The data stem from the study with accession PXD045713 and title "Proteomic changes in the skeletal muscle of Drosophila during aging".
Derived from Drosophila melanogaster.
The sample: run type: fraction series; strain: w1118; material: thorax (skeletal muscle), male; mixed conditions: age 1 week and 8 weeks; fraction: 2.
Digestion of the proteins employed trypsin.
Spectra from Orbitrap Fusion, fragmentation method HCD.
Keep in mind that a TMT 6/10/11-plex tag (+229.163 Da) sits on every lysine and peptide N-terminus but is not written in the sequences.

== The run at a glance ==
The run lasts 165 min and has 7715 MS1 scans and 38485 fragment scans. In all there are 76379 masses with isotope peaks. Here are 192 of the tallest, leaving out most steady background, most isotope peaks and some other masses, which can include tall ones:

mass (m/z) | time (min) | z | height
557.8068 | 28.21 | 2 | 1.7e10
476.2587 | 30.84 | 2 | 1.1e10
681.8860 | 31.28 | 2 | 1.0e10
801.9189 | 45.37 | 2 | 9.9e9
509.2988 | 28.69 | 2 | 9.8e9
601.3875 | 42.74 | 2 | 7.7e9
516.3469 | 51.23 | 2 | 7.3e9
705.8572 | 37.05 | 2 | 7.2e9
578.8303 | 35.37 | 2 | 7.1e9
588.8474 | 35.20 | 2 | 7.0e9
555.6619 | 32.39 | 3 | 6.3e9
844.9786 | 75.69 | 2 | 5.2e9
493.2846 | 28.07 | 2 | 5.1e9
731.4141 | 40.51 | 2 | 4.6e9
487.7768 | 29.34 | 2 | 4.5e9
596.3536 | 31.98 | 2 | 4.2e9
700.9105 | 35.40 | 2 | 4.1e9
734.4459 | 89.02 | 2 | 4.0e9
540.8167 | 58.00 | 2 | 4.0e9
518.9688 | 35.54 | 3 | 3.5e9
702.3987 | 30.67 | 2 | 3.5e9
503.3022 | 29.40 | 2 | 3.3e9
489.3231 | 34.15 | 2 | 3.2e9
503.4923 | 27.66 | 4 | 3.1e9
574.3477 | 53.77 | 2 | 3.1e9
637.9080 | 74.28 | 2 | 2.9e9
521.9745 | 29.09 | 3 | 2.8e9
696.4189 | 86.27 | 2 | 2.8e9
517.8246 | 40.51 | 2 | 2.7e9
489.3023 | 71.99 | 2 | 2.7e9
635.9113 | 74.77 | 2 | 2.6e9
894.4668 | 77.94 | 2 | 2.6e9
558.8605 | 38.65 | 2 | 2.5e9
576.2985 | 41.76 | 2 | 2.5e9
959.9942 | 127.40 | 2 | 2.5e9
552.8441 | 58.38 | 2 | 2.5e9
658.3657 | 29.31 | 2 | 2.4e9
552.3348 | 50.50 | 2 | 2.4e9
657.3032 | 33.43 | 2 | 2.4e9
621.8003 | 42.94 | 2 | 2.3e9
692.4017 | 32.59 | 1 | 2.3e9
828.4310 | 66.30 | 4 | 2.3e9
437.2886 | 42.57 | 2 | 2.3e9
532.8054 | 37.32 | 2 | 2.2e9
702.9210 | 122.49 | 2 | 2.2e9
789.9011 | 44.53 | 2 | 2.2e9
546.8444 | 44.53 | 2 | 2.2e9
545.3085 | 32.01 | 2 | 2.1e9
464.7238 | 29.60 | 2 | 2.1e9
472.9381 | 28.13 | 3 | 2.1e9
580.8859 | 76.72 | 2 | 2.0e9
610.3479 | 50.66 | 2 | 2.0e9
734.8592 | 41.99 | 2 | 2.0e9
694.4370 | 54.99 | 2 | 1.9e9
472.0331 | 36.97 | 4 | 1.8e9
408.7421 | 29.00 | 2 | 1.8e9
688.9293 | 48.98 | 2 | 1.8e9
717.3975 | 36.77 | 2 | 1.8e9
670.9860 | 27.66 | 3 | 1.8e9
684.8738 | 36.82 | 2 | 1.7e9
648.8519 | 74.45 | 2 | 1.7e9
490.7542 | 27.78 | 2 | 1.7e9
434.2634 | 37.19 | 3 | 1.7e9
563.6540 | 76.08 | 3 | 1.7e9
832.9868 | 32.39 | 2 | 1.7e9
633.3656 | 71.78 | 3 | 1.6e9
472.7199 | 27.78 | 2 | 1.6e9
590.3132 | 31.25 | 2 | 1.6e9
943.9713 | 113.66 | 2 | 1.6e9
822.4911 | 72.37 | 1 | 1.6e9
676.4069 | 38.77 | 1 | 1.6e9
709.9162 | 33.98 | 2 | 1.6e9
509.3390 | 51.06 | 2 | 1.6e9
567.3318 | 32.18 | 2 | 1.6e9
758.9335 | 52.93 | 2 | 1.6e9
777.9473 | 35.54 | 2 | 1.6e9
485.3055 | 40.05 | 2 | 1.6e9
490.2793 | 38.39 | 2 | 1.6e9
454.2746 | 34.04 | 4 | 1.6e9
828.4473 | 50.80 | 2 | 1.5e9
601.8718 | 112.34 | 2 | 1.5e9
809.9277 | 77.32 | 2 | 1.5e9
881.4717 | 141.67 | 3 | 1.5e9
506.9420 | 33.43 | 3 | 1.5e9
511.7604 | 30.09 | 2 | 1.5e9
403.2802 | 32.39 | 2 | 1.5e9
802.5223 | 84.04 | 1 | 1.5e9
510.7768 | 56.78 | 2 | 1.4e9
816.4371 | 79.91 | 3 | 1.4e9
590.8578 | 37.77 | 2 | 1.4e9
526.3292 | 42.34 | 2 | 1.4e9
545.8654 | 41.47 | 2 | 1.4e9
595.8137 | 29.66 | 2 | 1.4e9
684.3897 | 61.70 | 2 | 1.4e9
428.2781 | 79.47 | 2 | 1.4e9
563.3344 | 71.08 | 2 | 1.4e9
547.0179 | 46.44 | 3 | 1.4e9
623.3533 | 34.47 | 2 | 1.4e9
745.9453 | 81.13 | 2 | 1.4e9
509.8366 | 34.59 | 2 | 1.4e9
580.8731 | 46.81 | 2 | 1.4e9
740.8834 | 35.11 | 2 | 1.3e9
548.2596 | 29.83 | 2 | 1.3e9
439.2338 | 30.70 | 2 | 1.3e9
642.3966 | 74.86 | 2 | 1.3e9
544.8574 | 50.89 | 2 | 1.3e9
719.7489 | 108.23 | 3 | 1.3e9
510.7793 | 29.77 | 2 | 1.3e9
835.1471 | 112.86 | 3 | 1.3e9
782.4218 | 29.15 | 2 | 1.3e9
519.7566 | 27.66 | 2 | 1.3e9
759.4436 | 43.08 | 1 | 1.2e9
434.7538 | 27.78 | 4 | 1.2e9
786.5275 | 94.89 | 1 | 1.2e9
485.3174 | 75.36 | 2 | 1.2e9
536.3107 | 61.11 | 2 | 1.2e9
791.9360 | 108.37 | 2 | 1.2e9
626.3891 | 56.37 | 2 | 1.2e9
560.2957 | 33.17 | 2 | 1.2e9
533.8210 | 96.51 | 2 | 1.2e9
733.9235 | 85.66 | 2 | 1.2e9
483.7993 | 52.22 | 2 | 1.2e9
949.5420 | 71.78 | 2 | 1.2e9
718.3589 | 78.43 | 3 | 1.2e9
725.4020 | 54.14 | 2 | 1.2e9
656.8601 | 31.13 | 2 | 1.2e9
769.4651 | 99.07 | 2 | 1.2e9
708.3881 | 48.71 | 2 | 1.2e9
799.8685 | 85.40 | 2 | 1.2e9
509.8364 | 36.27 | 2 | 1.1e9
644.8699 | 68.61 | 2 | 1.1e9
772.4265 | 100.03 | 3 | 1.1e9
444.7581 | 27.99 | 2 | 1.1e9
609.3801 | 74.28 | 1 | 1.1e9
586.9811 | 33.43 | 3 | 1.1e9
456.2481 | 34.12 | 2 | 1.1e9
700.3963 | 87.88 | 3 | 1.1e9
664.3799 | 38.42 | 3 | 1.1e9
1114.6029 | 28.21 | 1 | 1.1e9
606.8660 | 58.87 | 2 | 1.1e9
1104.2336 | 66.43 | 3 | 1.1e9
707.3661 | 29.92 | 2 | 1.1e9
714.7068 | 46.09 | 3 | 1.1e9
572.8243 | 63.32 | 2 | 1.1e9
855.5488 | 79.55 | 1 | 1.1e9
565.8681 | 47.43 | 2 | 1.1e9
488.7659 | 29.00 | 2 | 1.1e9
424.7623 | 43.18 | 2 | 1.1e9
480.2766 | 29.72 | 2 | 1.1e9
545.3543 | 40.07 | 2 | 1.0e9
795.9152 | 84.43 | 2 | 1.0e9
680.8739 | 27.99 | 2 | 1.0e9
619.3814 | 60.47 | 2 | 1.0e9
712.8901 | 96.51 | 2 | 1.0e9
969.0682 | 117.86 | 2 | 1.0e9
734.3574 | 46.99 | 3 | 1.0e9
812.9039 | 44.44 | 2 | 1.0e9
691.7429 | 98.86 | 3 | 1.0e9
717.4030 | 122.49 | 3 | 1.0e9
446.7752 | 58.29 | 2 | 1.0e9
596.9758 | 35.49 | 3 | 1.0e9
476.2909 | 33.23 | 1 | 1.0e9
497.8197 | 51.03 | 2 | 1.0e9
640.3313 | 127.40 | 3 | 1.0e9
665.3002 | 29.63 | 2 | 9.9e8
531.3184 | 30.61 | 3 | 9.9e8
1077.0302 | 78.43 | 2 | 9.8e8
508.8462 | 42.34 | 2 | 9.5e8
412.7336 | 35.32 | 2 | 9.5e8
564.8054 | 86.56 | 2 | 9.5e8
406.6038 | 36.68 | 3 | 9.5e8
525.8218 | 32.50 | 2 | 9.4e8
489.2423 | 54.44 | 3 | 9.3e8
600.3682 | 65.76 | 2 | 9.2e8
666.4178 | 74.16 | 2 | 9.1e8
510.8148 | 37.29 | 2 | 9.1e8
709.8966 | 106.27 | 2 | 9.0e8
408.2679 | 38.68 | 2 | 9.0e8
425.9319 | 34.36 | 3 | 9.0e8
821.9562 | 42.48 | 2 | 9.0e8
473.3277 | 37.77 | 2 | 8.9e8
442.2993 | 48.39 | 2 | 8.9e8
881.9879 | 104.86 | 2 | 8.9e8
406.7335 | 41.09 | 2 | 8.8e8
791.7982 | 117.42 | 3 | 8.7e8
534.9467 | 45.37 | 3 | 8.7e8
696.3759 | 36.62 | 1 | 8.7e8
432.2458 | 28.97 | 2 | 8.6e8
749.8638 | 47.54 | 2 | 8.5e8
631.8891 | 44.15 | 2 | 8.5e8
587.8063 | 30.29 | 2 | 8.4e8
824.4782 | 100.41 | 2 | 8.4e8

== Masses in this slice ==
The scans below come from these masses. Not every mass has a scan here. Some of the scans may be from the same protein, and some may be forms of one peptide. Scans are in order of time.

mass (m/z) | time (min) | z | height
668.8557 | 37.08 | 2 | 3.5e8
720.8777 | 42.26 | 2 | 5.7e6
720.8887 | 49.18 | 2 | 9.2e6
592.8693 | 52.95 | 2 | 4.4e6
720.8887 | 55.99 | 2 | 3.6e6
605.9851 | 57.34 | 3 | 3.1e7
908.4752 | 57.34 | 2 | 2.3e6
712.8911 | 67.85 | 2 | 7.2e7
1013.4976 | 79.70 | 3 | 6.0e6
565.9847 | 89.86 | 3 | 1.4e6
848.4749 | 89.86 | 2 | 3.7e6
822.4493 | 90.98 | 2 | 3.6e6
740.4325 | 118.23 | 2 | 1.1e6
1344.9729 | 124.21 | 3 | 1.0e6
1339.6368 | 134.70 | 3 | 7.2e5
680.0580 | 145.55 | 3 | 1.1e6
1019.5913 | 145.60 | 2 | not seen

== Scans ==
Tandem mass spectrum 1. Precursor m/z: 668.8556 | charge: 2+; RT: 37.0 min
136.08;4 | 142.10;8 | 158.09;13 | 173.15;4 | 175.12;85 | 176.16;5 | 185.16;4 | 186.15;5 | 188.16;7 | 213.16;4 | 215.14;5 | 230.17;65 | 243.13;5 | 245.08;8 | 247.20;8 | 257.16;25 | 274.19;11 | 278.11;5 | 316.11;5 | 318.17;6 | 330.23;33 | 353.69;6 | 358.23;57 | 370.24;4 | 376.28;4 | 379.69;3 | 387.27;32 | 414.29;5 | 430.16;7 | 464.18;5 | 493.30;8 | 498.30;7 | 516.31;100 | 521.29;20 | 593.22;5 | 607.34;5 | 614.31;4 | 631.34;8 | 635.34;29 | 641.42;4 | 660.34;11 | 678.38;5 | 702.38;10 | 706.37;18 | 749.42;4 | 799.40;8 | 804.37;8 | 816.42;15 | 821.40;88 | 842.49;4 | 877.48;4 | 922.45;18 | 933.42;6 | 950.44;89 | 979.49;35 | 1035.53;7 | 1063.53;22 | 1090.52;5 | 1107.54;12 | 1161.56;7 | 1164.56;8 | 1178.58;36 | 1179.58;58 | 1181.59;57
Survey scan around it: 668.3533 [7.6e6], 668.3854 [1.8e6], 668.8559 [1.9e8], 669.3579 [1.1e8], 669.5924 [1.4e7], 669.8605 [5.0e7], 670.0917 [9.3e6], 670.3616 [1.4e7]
Fragment annotation: y4 at 516.31, b6 at 950.44, b5 at 821.40, y1 at 175.12, tag ion at 230.17, b1 at 358.23, y8 at 979.49, a1 at 330.23, y3 at 387.27, b3 at 635.34, y2-NH3 at 257.16, b7 at 1063.53, b2 at 521.29, a6 at 922.45, b4 at 706.37, y7 at 816.42, y1-NH3 at 158.09, y2 at 274.19, precursor-NH3^2 at 660.34, y6 at 702.38, b5-NH3 at 804.37, y7-NH3 at 799.40, int(DE) at 245.08, a2 at 493.30, y5 at 631.34, y4-H2O at 498.30, int(NADE) at 430.16, a7 at 1035.53, b6-NH3 at 933.42, int(YN) at 278.11, int(YNAD) at 464.18, int(ADE) at 316.11, a4 at 678.38, int(EI) at 243.13, int(EI-CO) at 215.14, a3 at 607.34, y5-NH3 at 614.31, y3-NH3 at 370.24, int(IV-CO) at 185.16, imm. Y at 136.08, int(IV) at 213.16
Shortlist:
1) QYNADEIVR, 99%

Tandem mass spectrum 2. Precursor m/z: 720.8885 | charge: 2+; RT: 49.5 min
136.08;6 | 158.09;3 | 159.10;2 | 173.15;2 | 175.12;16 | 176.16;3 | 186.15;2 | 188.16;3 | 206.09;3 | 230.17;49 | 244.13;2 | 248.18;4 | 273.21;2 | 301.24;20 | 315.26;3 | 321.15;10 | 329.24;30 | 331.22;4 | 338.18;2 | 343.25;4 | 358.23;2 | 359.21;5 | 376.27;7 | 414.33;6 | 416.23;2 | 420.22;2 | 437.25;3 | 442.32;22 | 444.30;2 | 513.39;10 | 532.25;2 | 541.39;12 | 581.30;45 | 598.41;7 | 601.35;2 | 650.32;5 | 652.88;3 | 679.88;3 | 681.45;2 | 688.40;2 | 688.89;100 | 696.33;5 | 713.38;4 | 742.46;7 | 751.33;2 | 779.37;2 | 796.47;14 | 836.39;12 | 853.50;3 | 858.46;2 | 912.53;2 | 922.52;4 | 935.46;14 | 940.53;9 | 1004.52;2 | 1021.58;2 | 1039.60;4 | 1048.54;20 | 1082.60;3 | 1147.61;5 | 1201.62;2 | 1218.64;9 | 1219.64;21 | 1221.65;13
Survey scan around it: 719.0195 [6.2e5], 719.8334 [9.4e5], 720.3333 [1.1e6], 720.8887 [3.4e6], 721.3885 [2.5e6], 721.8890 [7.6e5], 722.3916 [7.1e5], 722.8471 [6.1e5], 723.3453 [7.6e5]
Fragment annotation: precursor-CH4SO^2 at 688.89, tag ion at 230.17, y5 at 581.30, b1 at 329.24, b2 at 442.32, a1 at 301.24, y10-CH4SO at 1048.54, y1 at 175.12, y9-CH4SO at 935.46, b6-CH4SO at 796.47, b3 at 541.39, y8-CH4SO at 836.39, a3 at 513.39, y2-NH3 at 321.15, b8-CH4SO at 940.53, b4 at 598.41, a2 at 414.33, imm. Y at 136.08, y6 at 696.33, b9-CH4SO at 1039.60, y1-NH3 at 158.09, b7-CH4SO at 853.50, y3 at 437.25, b5-CH4SO at 681.45, y7-CH4SO at 779.37, y2 at 338.18, b8 at 1004.52, int(GSV) at 244.13, y3-NH3 at 420.22
Shortlist:
1) VIVGM(+15.99)DGSVYR, 99%

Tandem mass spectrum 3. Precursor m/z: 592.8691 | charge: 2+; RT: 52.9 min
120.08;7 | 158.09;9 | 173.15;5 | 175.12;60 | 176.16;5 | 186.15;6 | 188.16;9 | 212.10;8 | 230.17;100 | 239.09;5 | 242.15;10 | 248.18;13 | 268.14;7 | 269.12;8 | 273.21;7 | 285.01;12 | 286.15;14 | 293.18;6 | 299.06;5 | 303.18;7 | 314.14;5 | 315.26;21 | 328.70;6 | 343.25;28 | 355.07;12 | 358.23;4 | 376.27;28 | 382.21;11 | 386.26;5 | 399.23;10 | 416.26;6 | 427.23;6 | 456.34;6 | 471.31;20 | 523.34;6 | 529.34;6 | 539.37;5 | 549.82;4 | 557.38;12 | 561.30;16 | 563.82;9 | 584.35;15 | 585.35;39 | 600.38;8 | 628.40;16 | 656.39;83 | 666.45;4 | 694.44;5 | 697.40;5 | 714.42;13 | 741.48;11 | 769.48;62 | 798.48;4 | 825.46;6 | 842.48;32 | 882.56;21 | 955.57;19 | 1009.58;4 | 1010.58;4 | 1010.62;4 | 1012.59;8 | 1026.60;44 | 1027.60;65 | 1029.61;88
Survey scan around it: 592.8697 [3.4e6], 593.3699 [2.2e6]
Fragment annotation: tag ion at 230.17, b4 at 656.39, b5 at 769.48, y1 at 175.12, b3 at 585.35, y7 at 842.48, b1 at 343.25, a1 at 315.26, b6 at 882.56, b2 at 471.31, a4 at 628.40, precursor-NH3^2 at 584.35, y2-NH3 at 286.15, y6 at 714.42, a5 at 741.48, y3-NH3 at 399.23, int(LQ) at 242.15, y1-NH3 at 158.09, y5 at 600.38, y2 at 303.18, y3 at 416.26, int(QNAI) at 427.23, y4 at 529.34, y7-NH3 at 825.46, int(QNA) at 314.14, y6-NH3 at 697.40, b7 at 1010.62
Shortlist:
1) LQNAILQR, 99%

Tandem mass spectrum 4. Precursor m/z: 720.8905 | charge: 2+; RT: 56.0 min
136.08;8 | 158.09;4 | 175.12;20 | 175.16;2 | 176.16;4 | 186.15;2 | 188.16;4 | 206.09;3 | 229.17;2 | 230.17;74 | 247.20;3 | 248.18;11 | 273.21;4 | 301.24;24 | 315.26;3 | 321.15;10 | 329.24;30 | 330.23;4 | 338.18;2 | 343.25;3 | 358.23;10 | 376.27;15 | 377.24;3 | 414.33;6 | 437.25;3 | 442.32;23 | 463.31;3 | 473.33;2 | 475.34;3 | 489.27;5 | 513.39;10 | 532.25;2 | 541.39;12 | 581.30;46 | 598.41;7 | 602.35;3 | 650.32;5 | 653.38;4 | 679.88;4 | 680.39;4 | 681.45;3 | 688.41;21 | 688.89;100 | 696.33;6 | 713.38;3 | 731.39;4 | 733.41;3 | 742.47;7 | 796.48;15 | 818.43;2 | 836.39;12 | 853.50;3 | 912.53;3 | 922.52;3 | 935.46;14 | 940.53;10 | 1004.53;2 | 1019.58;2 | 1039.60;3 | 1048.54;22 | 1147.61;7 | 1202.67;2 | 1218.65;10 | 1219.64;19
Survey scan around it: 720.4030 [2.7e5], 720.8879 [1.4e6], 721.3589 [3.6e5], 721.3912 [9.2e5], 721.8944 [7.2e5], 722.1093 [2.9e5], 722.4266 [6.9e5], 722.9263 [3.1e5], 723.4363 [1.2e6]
Same precursor as scan 2, but 6 min later. Recurring here: that scan's b3, b4, b8, y1, y2, y3, y5 and y6.
Fragment annotation: precursor-CH4SO^2 at 688.89, tag ion at 230.17, y5 at 581.30, b1 at 329.24, a1 at 301.24, b2 at 442.32, y10-CH4SO at 1048.54, y1 at 175.12, b6-CH4SO at 796.48, y9-CH4SO at 935.46, b3 at 541.39, y8-CH4SO at 836.39, a3 at 513.39, y2-NH3 at 321.15, b8-CH4SO at 940.53, imm. Y at 136.08, b4 at 598.41, y6 at 696.33, a2 at 414.33, y1-NH3 at 158.09, b9-CH4SO at 1039.60, b7-CH4SO at 853.50, b5-CH4SO at 681.45, y3 at 437.25, y2 at 338.18, b8 at 1004.53
Shortlist:
1) VIVGM(+15.99)DGSVYR, 99%

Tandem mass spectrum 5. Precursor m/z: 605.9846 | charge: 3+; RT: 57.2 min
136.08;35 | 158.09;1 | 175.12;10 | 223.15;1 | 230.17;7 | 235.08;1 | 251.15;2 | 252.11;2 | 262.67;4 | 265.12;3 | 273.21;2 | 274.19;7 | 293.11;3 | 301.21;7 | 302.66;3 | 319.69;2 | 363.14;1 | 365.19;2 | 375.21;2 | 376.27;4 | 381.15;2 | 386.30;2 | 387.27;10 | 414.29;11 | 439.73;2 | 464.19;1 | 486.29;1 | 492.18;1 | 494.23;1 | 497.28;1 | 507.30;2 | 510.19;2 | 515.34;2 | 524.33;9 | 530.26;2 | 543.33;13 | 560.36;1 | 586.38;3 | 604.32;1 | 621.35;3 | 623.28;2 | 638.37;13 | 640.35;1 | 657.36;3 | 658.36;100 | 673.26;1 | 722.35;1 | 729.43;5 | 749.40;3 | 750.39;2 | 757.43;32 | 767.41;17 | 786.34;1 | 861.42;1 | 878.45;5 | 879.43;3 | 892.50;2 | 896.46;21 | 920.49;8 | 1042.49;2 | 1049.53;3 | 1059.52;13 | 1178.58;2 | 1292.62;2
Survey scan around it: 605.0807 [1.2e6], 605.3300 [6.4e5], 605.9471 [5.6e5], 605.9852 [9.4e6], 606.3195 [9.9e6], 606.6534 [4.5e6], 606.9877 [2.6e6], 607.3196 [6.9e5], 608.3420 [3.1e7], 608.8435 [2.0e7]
Fragment annotation: b4 at 658.36, imm. Y at 136.08, b5 at 757.43, y7 at 896.46, y6 at 767.41, y8 at 1059.52, b3 at 543.33, y5 at 638.37, b2 at 414.29, y1 at 175.12, y3 at 387.27, y4 at 524.33, b6 at 920.49, b1 at 301.21, y2 at 274.19, tag ion at 230.17, y7-H2O at 878.45, a5 at 729.43, y4^2 at 262.67, y7-NH3 at 879.43, b7 at 1049.53, int(YE-CO) at 265.12, int(YE) at 293.11, y6-H2O at 749.40, y5-NH3 at 621.35, y6-NH3 at 750.39, int(NH) at 252.11, y8-NH3 at 1042.49, int(ENH) at 381.15, y7-H2O^2 at 439.73, a1 at 273.21, int(HL) at 251.15, int(EENH) at 510.19, b8 at 1178.58, a6 at 892.50, a2 at 386.30, int(NHL) at 365.19, y8^2 at 530.26, b9 at 1292.62, a3 at 515.34, y4-NH3 at 507.30, y5^2 at 319.69, y6-H2O^2 at 375.21, int(ENH-H2O) at 363.14, int(ENHL) at 494.23, y1-NH3 at 158.09, b4-H2O at 640.35, int(HL-CO) at 223.15
Shortlist:
1) ALEDVYEENHLVR, 99%

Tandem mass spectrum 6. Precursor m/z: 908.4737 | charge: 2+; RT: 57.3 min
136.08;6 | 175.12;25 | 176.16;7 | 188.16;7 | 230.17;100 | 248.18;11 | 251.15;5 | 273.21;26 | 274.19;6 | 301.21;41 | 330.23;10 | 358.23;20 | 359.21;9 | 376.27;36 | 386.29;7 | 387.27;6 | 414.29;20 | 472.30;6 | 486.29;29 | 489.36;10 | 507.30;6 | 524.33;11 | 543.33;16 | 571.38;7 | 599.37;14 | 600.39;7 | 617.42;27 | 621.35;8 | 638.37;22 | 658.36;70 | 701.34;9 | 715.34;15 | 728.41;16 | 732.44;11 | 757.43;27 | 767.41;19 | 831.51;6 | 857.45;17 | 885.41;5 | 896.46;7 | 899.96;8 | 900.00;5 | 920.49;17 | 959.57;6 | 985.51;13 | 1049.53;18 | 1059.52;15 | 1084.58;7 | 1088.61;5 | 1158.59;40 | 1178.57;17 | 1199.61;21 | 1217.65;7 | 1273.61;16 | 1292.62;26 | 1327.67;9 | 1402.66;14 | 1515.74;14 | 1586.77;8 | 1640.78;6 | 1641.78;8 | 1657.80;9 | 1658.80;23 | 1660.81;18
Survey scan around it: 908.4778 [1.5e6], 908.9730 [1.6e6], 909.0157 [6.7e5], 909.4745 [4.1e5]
Same neutral mass as scan 5, in a different charge state and at about the same time. Shared peaks include that scan's y1, y2, y3, y4, y5, y6, y7 and y8.
Fragment annotation: tag ion at 230.17, b4 at 658.36, b1 at 301.21, y9 at 1158.59, b5 at 757.43, b9 at 1292.62, a1 at 273.21, y1 at 175.12, y5 at 638.37, b2 at 414.29, y6 at 767.41, b7 at 1049.53, b6 at 920.49, b8 at 1178.57, b3 at 543.33, y10 at 1273.61, y8 at 1059.52, b10^2 at 715.34, y12 at 1515.74, y11 at 1402.66, y4 at 524.33, precursor-NH3^2 at 899.96, y5-NH3 at 621.35, y7 at 896.46, a2 at 386.29, y3 at 387.27, y2 at 274.19, y4-NH3 at 507.30, imm. Y at 136.08, int(HL) at 251.15
Shortlist:
1) ALEDVYEENHLVR, 99%

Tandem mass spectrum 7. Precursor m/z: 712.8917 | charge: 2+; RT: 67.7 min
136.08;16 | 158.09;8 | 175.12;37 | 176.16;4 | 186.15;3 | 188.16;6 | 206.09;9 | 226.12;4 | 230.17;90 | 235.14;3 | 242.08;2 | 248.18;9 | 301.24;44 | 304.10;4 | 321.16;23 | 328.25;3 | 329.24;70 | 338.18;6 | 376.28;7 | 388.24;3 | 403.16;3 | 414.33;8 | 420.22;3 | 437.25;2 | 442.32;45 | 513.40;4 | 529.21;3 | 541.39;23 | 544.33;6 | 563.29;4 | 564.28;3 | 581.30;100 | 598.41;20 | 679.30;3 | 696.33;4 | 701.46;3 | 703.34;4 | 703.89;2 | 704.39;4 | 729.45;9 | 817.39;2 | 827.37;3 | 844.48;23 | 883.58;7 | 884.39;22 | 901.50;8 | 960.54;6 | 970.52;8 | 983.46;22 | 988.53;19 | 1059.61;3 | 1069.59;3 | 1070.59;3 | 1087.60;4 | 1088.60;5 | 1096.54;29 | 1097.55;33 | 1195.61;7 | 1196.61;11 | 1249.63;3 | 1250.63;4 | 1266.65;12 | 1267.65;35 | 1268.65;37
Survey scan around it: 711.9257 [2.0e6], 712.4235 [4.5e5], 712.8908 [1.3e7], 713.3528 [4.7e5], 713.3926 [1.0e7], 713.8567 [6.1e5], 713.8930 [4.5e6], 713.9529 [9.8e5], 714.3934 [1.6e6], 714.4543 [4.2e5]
Relative to scan 2, the neutral mass is about 15.99 Da lighter. Recurring here: scan 2's b2, b3, b4, y1, y2, y3, y5 and y6. Shifted by that mass: that scan's b8 to 988.53.
Fragment annotation: y5 at 581.30, tag ion at 230.17, b1 at 329.24, b2 at 442.32, a1 at 301.24, y1 at 175.12, y10+i at 1097.55, y10 at 1096.54, b3 at 541.39, b6 at 844.48, y2-NH3 at 321.16, y9 at 983.46, y8 at 884.39, b4 at 598.41, b8 at 988.53, imm. Y at 136.08, b5 at 729.45, b8-H2O at 970.52, y1-NH3 at 158.09, b7 at 901.50, a2 at 414.33, y2 at 338.18, a8 at 960.54, b9+i at 1088.60, b9 at 1087.60, y6 at 696.33, precursor-H2O^2+i at 704.39, a3 at 513.40, int(GMD) at 304.10, y5-H2O at 563.29, y7 at 827.37, y3-NH3 at 420.22, y6-NH3 at 679.30, b9-H2O+i at 1070.59, b9-H2O at 1069.59, a9 at 1059.61, int(VGMD) at 403.16, a5 at 701.46, y5-NH3 at 564.28, y3 at 437.25, precursor-H2O^2 at 703.89
Shortlist:
1) VIVGMDGSVYR, 99%

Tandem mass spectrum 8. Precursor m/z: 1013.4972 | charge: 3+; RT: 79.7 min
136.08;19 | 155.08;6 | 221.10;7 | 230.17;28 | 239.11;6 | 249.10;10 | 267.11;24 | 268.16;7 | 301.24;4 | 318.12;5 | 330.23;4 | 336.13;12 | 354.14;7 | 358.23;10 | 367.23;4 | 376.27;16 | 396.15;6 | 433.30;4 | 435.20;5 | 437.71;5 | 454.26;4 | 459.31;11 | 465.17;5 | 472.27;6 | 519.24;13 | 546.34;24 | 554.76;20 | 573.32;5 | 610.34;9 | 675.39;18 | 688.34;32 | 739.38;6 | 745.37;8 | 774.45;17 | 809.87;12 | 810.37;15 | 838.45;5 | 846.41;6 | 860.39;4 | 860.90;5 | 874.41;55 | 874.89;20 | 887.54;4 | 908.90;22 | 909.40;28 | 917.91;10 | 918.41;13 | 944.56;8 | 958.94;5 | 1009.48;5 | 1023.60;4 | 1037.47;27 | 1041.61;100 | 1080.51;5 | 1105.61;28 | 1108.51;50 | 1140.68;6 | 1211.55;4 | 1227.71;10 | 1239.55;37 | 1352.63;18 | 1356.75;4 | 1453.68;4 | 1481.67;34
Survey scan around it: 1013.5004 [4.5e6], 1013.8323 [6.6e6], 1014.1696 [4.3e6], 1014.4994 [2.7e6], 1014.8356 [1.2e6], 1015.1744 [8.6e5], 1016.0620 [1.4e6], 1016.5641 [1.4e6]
Fragment annotation: y8-CH4SO at 1041.61, b6 at 874.41, b8 at 1108.51, b9 at 1239.55, b11 at 1481.67, b4 at 688.34, y8 at 1105.61, tag ion at 230.17, b14-H2O^2+i at 909.40, b7 at 1037.47, y3-CH4SO at 546.34, int(EH) at 267.11, b14-H2O^2 at 908.90, imm. Y at 136.08, y4-CH4SO at 675.39, b10 at 1352.63, y5-CH4SO at 774.45, y1 at 376.27, b12^2+i at 810.37, b14^2+i at 918.41, b12^2 at 809.87, int(HES-H2O) at 336.13, y2-CH4SO at 459.31, y10-CH4SO at 1227.71, b14^2 at 917.91, b1 at 358.23, int(EH-H2O) at 249.10, y3 at 610.34, y7-CH4SO at 944.56, b5 at 745.37, int(HES) at 354.14, int(PGI) at 268.16, y4 at 739.38, int(EH-CO) at 239.11, int(EHE) at 396.15, int(PG) at 155.08, b2 at 472.27, a6 at 846.41, y9-CH4SO at 1140.68, y5 at 838.45, b3 at 573.32, a7 at 1009.48, a8 at 1080.51, y11-CH4SO at 1356.75, a1 at 330.23, a9 at 1211.55, a11 at 1453.68, int(VPGI) at 367.23, y6-CH4SO at 887.54, b2-H2O at 454.26
Shortlist:
1) QNTDGEYAMLEHESVPGIVESM(+15.99)K, 99%

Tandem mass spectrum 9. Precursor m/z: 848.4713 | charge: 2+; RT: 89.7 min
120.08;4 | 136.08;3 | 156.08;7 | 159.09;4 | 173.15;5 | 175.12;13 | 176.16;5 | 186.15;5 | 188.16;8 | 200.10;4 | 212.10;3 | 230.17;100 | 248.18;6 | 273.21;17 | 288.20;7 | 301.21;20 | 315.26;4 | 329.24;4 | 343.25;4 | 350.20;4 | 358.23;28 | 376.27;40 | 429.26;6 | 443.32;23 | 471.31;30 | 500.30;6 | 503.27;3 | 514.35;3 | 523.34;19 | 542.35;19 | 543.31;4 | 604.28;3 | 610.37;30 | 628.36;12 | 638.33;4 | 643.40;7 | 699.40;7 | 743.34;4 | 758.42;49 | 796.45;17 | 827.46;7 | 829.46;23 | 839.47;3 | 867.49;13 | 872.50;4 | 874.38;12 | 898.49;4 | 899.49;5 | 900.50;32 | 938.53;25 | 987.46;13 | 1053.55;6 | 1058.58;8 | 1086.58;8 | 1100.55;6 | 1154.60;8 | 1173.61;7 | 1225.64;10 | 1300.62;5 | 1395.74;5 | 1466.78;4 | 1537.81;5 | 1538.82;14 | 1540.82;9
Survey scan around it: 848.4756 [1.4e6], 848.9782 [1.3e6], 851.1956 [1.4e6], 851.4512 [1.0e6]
Fragment annotation: tag ion at 230.17, b6 at 758.42, y1 at 376.27, b8 at 900.50, b3 at 471.31, y3 at 610.37, b2 at 358.23, y6 at 938.53, b7 at 829.46, a3 at 443.32, b1 at 301.21, y2 at 523.34, b4 at 542.35, y4 at 796.45, a1 at 273.21, y5 at 867.49, y9 at 1225.64, y8 at 1154.60, b9 at 1086.58, a9 at 1058.58, b10 at 1173.61, b5 at 643.40, y7 at 1053.55, y11 at 1395.74, imm. W at 159.09, imm. F at 120.08, a8 at 872.50, precursor-H2O^2 at 839.47, a4 at 514.35
Shortlist:
1) AGIATDAAWSFK, 90%

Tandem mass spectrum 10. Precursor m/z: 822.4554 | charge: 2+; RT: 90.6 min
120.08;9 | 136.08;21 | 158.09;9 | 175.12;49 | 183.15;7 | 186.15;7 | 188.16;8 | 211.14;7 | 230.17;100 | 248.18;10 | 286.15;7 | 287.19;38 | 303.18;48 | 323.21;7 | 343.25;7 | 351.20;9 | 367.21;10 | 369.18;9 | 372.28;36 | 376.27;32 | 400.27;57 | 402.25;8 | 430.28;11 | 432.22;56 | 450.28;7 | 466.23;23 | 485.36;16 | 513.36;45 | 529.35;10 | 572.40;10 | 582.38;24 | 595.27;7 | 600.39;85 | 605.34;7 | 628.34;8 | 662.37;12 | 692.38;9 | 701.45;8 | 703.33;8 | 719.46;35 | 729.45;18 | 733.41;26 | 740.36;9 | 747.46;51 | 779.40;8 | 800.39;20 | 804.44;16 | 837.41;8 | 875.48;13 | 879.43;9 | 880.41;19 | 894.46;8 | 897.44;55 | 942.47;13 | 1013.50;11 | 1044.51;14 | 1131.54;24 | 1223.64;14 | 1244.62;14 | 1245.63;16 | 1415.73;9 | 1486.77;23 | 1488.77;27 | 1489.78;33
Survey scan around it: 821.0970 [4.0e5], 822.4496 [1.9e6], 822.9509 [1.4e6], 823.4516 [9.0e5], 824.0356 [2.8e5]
Fragment annotation: tag ion at 230.17, b4 at 600.39, b2 at 400.27, y3 at 432.22, y8 at 897.44, b5 at 747.46, y1 at 175.12, y2 at 303.18, b3 at 513.36, b1 at 287.19, a2 at 372.28, a5 at 719.46, y10 at 1131.54, b4-H2O at 582.38, int(PPGVD) at 466.23, y7 at 800.39, y8-NH3 at 880.41, b5-H2O at 729.45, y11+i at 1245.63, a3 at 485.36, y11 at 1244.62, y9 at 1044.51, a4 at 572.40, int(PPGV) at 351.20, imm. F at 120.08, y1-NH3 at 158.09, y8-H2O at 879.43, int(PGVD) at 369.18, y6 at 703.33, y2-NH3 at 286.15, int(PPGVDE) at 595.27
Shortlist:
1) GLLSFPPGVDEQR, 90%

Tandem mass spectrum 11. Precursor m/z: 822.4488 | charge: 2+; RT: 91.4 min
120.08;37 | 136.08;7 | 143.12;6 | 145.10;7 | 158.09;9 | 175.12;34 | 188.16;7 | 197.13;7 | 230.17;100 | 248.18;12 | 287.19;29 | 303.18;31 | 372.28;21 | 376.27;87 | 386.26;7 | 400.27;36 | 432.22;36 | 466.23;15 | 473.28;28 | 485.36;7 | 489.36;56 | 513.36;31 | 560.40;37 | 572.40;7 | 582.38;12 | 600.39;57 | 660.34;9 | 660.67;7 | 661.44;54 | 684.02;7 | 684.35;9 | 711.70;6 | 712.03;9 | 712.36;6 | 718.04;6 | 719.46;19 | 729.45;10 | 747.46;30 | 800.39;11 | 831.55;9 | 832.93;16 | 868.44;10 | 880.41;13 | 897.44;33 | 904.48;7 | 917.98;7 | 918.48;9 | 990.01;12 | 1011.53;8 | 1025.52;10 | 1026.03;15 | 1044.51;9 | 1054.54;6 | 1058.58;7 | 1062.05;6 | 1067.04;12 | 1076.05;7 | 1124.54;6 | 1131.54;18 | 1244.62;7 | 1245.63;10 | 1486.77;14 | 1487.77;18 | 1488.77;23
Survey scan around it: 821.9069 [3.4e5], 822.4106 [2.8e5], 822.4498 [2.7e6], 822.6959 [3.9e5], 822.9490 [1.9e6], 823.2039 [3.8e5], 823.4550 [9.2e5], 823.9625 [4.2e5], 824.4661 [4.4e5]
Same precursor as scan 10. Shared peaks include scan 10's y1, y2, y3, y7, y8, y9, y10 and y11.
Fragment annotation: tag ion at 230.17, b4 at 600.39, imm. F at 120.08, b2 at 400.27, y3 at 432.22, y1 at 175.12, y8 at 897.44, b3 at 513.36, y2 at 303.18, b5 at 747.46, b1 at 287.19, a2 at 372.28, a5 at 719.46, y10 at 1131.54, int(PPGVD) at 466.23, y8-NH3 at 880.41, b4-H2O at 582.38, y7 at 800.39, y11+i at 1245.63, b5-H2O at 729.45, y9 at 1044.51, y1-NH3 at 158.09, y11 at 1244.62, a4 at 572.40, a3 at 485.36
Shortlist:
1) GLLSFPPGVDEQR, 99%

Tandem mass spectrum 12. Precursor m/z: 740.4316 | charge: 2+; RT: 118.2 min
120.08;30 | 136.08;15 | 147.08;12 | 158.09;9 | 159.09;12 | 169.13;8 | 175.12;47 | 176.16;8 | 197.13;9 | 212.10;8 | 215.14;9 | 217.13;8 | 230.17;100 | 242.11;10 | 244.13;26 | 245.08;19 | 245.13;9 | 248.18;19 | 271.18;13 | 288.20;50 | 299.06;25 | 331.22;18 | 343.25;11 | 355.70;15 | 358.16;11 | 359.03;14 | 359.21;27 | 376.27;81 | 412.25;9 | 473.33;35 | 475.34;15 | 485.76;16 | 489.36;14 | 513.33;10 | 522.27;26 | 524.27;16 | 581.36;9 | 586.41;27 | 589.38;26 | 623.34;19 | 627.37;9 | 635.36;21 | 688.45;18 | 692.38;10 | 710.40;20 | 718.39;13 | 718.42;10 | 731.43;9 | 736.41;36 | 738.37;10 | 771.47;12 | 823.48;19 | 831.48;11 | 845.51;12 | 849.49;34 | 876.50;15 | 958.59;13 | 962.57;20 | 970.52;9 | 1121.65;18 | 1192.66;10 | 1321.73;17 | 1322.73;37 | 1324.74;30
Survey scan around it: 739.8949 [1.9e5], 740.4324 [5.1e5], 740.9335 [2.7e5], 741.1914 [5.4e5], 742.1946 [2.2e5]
Fragment annotation: tag ion at 230.17, y2 at 288.20, y1 at 175.12, b4 at 736.41, b5 at 849.49, b1 at 359.21, b2 at 522.27, b3 at 635.36, b6 at 962.57, a1 at 331.22, y9 at 1121.65, imm. Y at 136.08, y8 at 958.59, y2-NH3 at 271.18, b4-H2O at 718.39, y7 at 845.51, b5-H2O at 831.48, b8 at 1192.66, precursor-H2O^2 at 731.43, y1-NH3 at 158.09
Shortlist:
1) EYITLLTELR, 99%

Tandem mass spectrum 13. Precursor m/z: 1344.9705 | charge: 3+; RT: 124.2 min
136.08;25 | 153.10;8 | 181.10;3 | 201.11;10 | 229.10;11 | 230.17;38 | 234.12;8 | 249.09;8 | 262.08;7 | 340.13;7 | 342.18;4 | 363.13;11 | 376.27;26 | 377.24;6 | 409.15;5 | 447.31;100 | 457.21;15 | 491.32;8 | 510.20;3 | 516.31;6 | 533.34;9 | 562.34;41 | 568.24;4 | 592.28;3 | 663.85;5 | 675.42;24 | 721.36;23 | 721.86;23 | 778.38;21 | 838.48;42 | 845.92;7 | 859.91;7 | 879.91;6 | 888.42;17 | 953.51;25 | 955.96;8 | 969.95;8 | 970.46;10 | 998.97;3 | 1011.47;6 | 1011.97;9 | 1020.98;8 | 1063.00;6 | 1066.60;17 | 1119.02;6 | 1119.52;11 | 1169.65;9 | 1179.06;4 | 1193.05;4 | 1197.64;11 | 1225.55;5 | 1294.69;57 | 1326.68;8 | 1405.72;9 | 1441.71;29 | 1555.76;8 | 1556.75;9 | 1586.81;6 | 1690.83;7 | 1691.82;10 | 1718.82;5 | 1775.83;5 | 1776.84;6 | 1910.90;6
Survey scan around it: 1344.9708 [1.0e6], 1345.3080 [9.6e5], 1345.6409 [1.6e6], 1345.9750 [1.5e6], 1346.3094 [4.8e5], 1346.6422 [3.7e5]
Fragment annotation: y2 at 447.31, y9 at 1294.69, y5 at 838.48, y3 at 562.34, tag ion at 230.17, b10 at 1441.71, y1 at 376.27, y6 at 953.51, imm. Y at 136.08, y4 at 675.42, b10^2+i at 721.86, b10^2 at 721.36, b11^2 at 778.38, y7 at 1066.60, b13^2 at 888.42, int(PMLD) at 457.21, b8 at 1197.64, int(TM(+15.99)N) at 363.13, int(PM) at 229.10, int(PM-CO) at 201.11, a12+i at 1691.82, b14^2+i at 970.46, b2 at 533.34, b11+i at 1556.75, b15-NH3^2 at 1011.97, a8 at 1169.65, y10-NH3 at 1405.72, int(TM(+15.99)) at 249.09, b11 at 1555.76, b14^2 at 969.95, b9 at 1326.68, int(M(+15.99)N) at 262.08, b12^2 at 859.91, a12 at 1690.83, b2-NH3 at 516.31, b15-H2O^2 at 1011.47, b13-NH3^2 at 879.91, b1 at 377.24, b13+i at 1776.84, b9^2 at 663.85, b12 at 1718.82, int(M(+15.99)NF) at 409.15, b13 at 1775.83, int(PML) at 342.18, int(TM(+15.99)NF) at 510.20
Shortlist:
1) FRPTTTTYEDNYGYTM(+15.99)NFYQPMLDYLDAK, 99%

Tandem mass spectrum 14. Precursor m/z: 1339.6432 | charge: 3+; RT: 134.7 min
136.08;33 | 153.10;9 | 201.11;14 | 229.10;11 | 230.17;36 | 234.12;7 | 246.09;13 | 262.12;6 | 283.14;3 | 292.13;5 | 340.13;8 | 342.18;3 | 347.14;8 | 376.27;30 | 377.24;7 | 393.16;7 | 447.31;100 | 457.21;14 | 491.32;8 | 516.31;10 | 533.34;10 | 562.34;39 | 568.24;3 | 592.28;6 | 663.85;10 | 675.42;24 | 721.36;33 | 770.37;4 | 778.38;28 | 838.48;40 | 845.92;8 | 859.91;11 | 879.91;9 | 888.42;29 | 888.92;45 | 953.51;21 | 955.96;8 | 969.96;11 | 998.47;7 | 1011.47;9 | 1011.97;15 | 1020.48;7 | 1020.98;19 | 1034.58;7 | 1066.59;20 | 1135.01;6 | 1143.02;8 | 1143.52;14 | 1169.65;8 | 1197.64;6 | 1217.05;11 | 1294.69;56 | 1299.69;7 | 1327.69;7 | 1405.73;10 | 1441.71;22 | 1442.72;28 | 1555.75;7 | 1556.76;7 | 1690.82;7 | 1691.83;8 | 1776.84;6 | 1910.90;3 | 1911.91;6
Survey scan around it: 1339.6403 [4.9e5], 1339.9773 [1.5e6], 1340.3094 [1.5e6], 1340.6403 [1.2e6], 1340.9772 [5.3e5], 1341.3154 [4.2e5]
Relative to scan 13, this peptide measures about 15.98 Da lighter. Recurring here: scan 13's y1, y2, y3, y4, y5, y6, y7 and y9.
Fragment annotation: y2 at 447.31, y9 at 1294.69, b13^2+i at 888.92, y5 at 838.48, y3 at 562.34, tag ion at 230.17, b10^2 at 721.36, imm. Y at 136.08, y1 at 376.27, b13^2 at 888.42, b11^2 at 778.38, b10+i at 1442.72, y4 at 675.42, b10 at 1441.71, y6 at 953.51, y7 at 1066.59, b15-NH3^2 at 1011.97, b17^2+i at 1143.52, int(PMLD) at 457.21, int(PM-CO) at 201.11, int(MN) at 246.09, b12^2 at 859.91, b14^2 at 969.96, int(PM) at 229.10, b9^2 at 663.85, b2 at 533.34, y10-NH3 at 1405.73, b2-NH3 at 516.31, b13-NH3^2 at 879.91, b15-H2O^2 at 1011.47, b17^2 at 1143.02, a8 at 1169.65, int(TMN) at 347.14, b11+i at 1556.76, int(NF-CO) at 234.12, int(MNF) at 393.16, b7 at 1034.58, b15^2 at 1020.48, b11 at 1555.75, b1 at 377.24, b8 at 1197.64, int(NF) at 262.12, int(YQ) at 292.13, int(PML) at 342.18
Shortlist:
1) FRPTTTTYEDNYGYTMNFYQPMLDYLDAK, 99%

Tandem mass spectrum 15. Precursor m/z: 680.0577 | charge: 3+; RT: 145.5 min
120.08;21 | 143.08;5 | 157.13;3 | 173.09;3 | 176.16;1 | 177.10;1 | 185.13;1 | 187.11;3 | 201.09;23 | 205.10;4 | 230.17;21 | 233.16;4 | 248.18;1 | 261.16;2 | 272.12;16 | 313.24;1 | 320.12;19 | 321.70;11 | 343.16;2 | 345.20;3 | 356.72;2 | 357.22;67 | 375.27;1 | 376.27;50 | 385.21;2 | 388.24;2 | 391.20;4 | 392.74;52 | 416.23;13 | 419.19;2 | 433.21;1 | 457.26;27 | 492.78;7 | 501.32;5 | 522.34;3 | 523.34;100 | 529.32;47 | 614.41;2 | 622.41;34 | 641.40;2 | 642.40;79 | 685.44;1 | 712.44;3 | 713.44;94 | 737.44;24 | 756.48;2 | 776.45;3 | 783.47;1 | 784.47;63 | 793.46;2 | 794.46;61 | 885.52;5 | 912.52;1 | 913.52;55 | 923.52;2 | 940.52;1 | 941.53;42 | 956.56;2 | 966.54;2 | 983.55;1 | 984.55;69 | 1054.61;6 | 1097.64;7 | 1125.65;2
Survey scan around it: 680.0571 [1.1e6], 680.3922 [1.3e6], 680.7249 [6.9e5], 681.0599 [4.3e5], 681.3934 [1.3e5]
Fragment annotation: y2 at 523.34, b5 at 713.44, b4 at 642.40, b8 at 984.55, b6 at 784.47, y5 at 794.46, b7 at 913.52, y1 at 376.27, b3 at 529.32, y6 at 941.53, y3 at 622.41, y4 at 737.44, int(AE) at 201.09, tag ion at 230.17, imm. F at 120.08, int(FGD) at 320.12, int(AAE) at 272.12, b2 at 416.23, b9 at 1097.64, y7 at 1054.61, a3 at 501.32, a7 at 885.52, int(AA) at 143.08, int(IF-CO) at 233.16, int(FG) at 205.10, b1 at 345.20, int(AI-CO) at 157.13, y5-H2O at 776.45, int(AE-CO) at 173.09, a4 at 614.41, int(IF) at 261.16, a8 at 956.56, int(FGDV) at 419.19, int(AAEA) at 343.16, a6 at 756.48, a2 at 388.24, int(IAAE) at 385.21, b8-H2O at 966.54, y8 at 1125.65, y6-H2O at 923.52, a5 at 685.44, int(AI) at 185.13, int(FG-CO) at 177.10, int(IFGD) at 433.21
Shortlist:
1) DAIIAAEAIFGDVFK, 99%

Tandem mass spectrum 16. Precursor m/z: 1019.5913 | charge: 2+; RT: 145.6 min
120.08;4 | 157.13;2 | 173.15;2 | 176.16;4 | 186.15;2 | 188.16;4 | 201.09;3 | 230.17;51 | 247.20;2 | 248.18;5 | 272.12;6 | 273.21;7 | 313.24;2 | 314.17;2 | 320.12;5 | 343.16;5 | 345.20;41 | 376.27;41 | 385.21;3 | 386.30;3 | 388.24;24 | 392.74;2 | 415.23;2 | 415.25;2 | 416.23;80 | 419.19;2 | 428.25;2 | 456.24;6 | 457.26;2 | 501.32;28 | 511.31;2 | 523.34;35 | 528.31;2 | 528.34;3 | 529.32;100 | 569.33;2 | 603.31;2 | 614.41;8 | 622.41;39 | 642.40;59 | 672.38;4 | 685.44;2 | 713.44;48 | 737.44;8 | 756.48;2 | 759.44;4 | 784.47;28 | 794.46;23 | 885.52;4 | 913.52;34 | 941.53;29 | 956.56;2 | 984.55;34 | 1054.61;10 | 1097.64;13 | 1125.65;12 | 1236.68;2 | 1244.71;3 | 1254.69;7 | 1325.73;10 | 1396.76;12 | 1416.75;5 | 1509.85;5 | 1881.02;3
Same neutral mass as scan 15, at another charge and at about the same time. Recurring here: scan 15's y1, y2, y3, y4, y5, y6, y7 and y8.
Fragment annotation: b3 at 529.32, b2 at 416.23, b4 at 642.40, tag ion at 230.17, b5 at 713.44, b1 at 345.20, y1 at 376.27, y3 at 622.41, y2 at 523.34, b8 at 984.55, b7 at 913.52, y6 at 941.53, a3 at 501.32, b6 at 784.47, a2 at 388.24, y5 at 794.46, b9 at 1097.64, y8 at 1125.65, y11 at 1396.76, y7 at 1054.61, y10 at 1325.73, a4 at 614.41, y4 at 737.44, y9 at 1254.69, int(AAE) at 272.12, y12 at 1509.85, int(AAEA) at 343.16, b12 at 1416.75, int(FGD) at 320.12, imm. F at 120.08, a7 at 885.52, int(IAAE) at 385.21, int(AE) at 201.09, b10 at 1244.71, a6 at 756.48, a5 at 685.44, b3-H2O at 511.31, int(FGDV) at 419.19, a8 at 956.56, int(EAI) at 314.17, y9-H2O at 1236.68
Shortlist:
1) DAIIAAEAIFGDVFK, 90%

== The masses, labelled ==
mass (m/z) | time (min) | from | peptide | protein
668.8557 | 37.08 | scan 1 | QYNADEIVR | Prm
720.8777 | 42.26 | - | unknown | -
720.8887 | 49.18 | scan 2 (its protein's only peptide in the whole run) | VIVGM(+15.99)DGSVYR | Hex-C (rests on one peptide)
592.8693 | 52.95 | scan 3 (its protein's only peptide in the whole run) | LQNAILQR | peptidyl-tRNA hydrolase (Q9VG06) (rests on one peptide)
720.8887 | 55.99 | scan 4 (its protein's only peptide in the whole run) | VIVGM(+15.99)DGSVYR | Hex-C (rests on one peptide)
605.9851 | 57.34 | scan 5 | ALEDVYEENHLVR | EG:86E4.1
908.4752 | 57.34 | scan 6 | ALEDVYEENHLVR | EG:86E4.1
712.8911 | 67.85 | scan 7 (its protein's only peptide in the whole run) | VIVGMDGSVYR | Hex-C (rests on one peptide)
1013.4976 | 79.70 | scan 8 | QNTDGEYAMLEHESVPGIVESM(+15.99)K | Idh3g
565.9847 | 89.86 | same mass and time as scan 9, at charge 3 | AGIATDAAWSFK | EG:86E4.1
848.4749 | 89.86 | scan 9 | AGIATDAAWSFK | EG:86E4.1
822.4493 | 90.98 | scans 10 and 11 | GLLSFPPGVDEQR | Calx
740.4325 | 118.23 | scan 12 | EYITLLTELR | Calx
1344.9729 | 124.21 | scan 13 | FRPTTTTYEDNYGYTM(+15.99)NFYQPMLDYLDAK | Prm
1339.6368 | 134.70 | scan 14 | FRPTTTTYEDNYGYTMNFYQPMLDYLDAK | Prm
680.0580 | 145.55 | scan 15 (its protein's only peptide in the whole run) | DAIIAAEAIFGDVFK | GXIVsPLA2 (rests on one peptide)
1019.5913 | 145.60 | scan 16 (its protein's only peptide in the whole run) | DAIIAAEAIFGDVFK | GXIVsPLA2 (rests on one peptide)

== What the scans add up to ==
- Scans 1, 13 and 14: 2 peptides of Paramyosin, short form (Prm, P35416). These scans cover residues 12-40 and 70-78 of its 640 residues.
- Scans 5, 6 and 9: 2 peptides of Translation initiation factor eIF2B subunit epsilon (EG:86E4.1, O46090). These scans cover residues 74-85 and 596-608 of its 669 residues.
- Scans 10, 11 and 12: 2 peptides of Sodium/calcium exchanger Calx (Calx, Q9VDG5). These scans cover residues 358-367 and 496-508 of its 950 residues.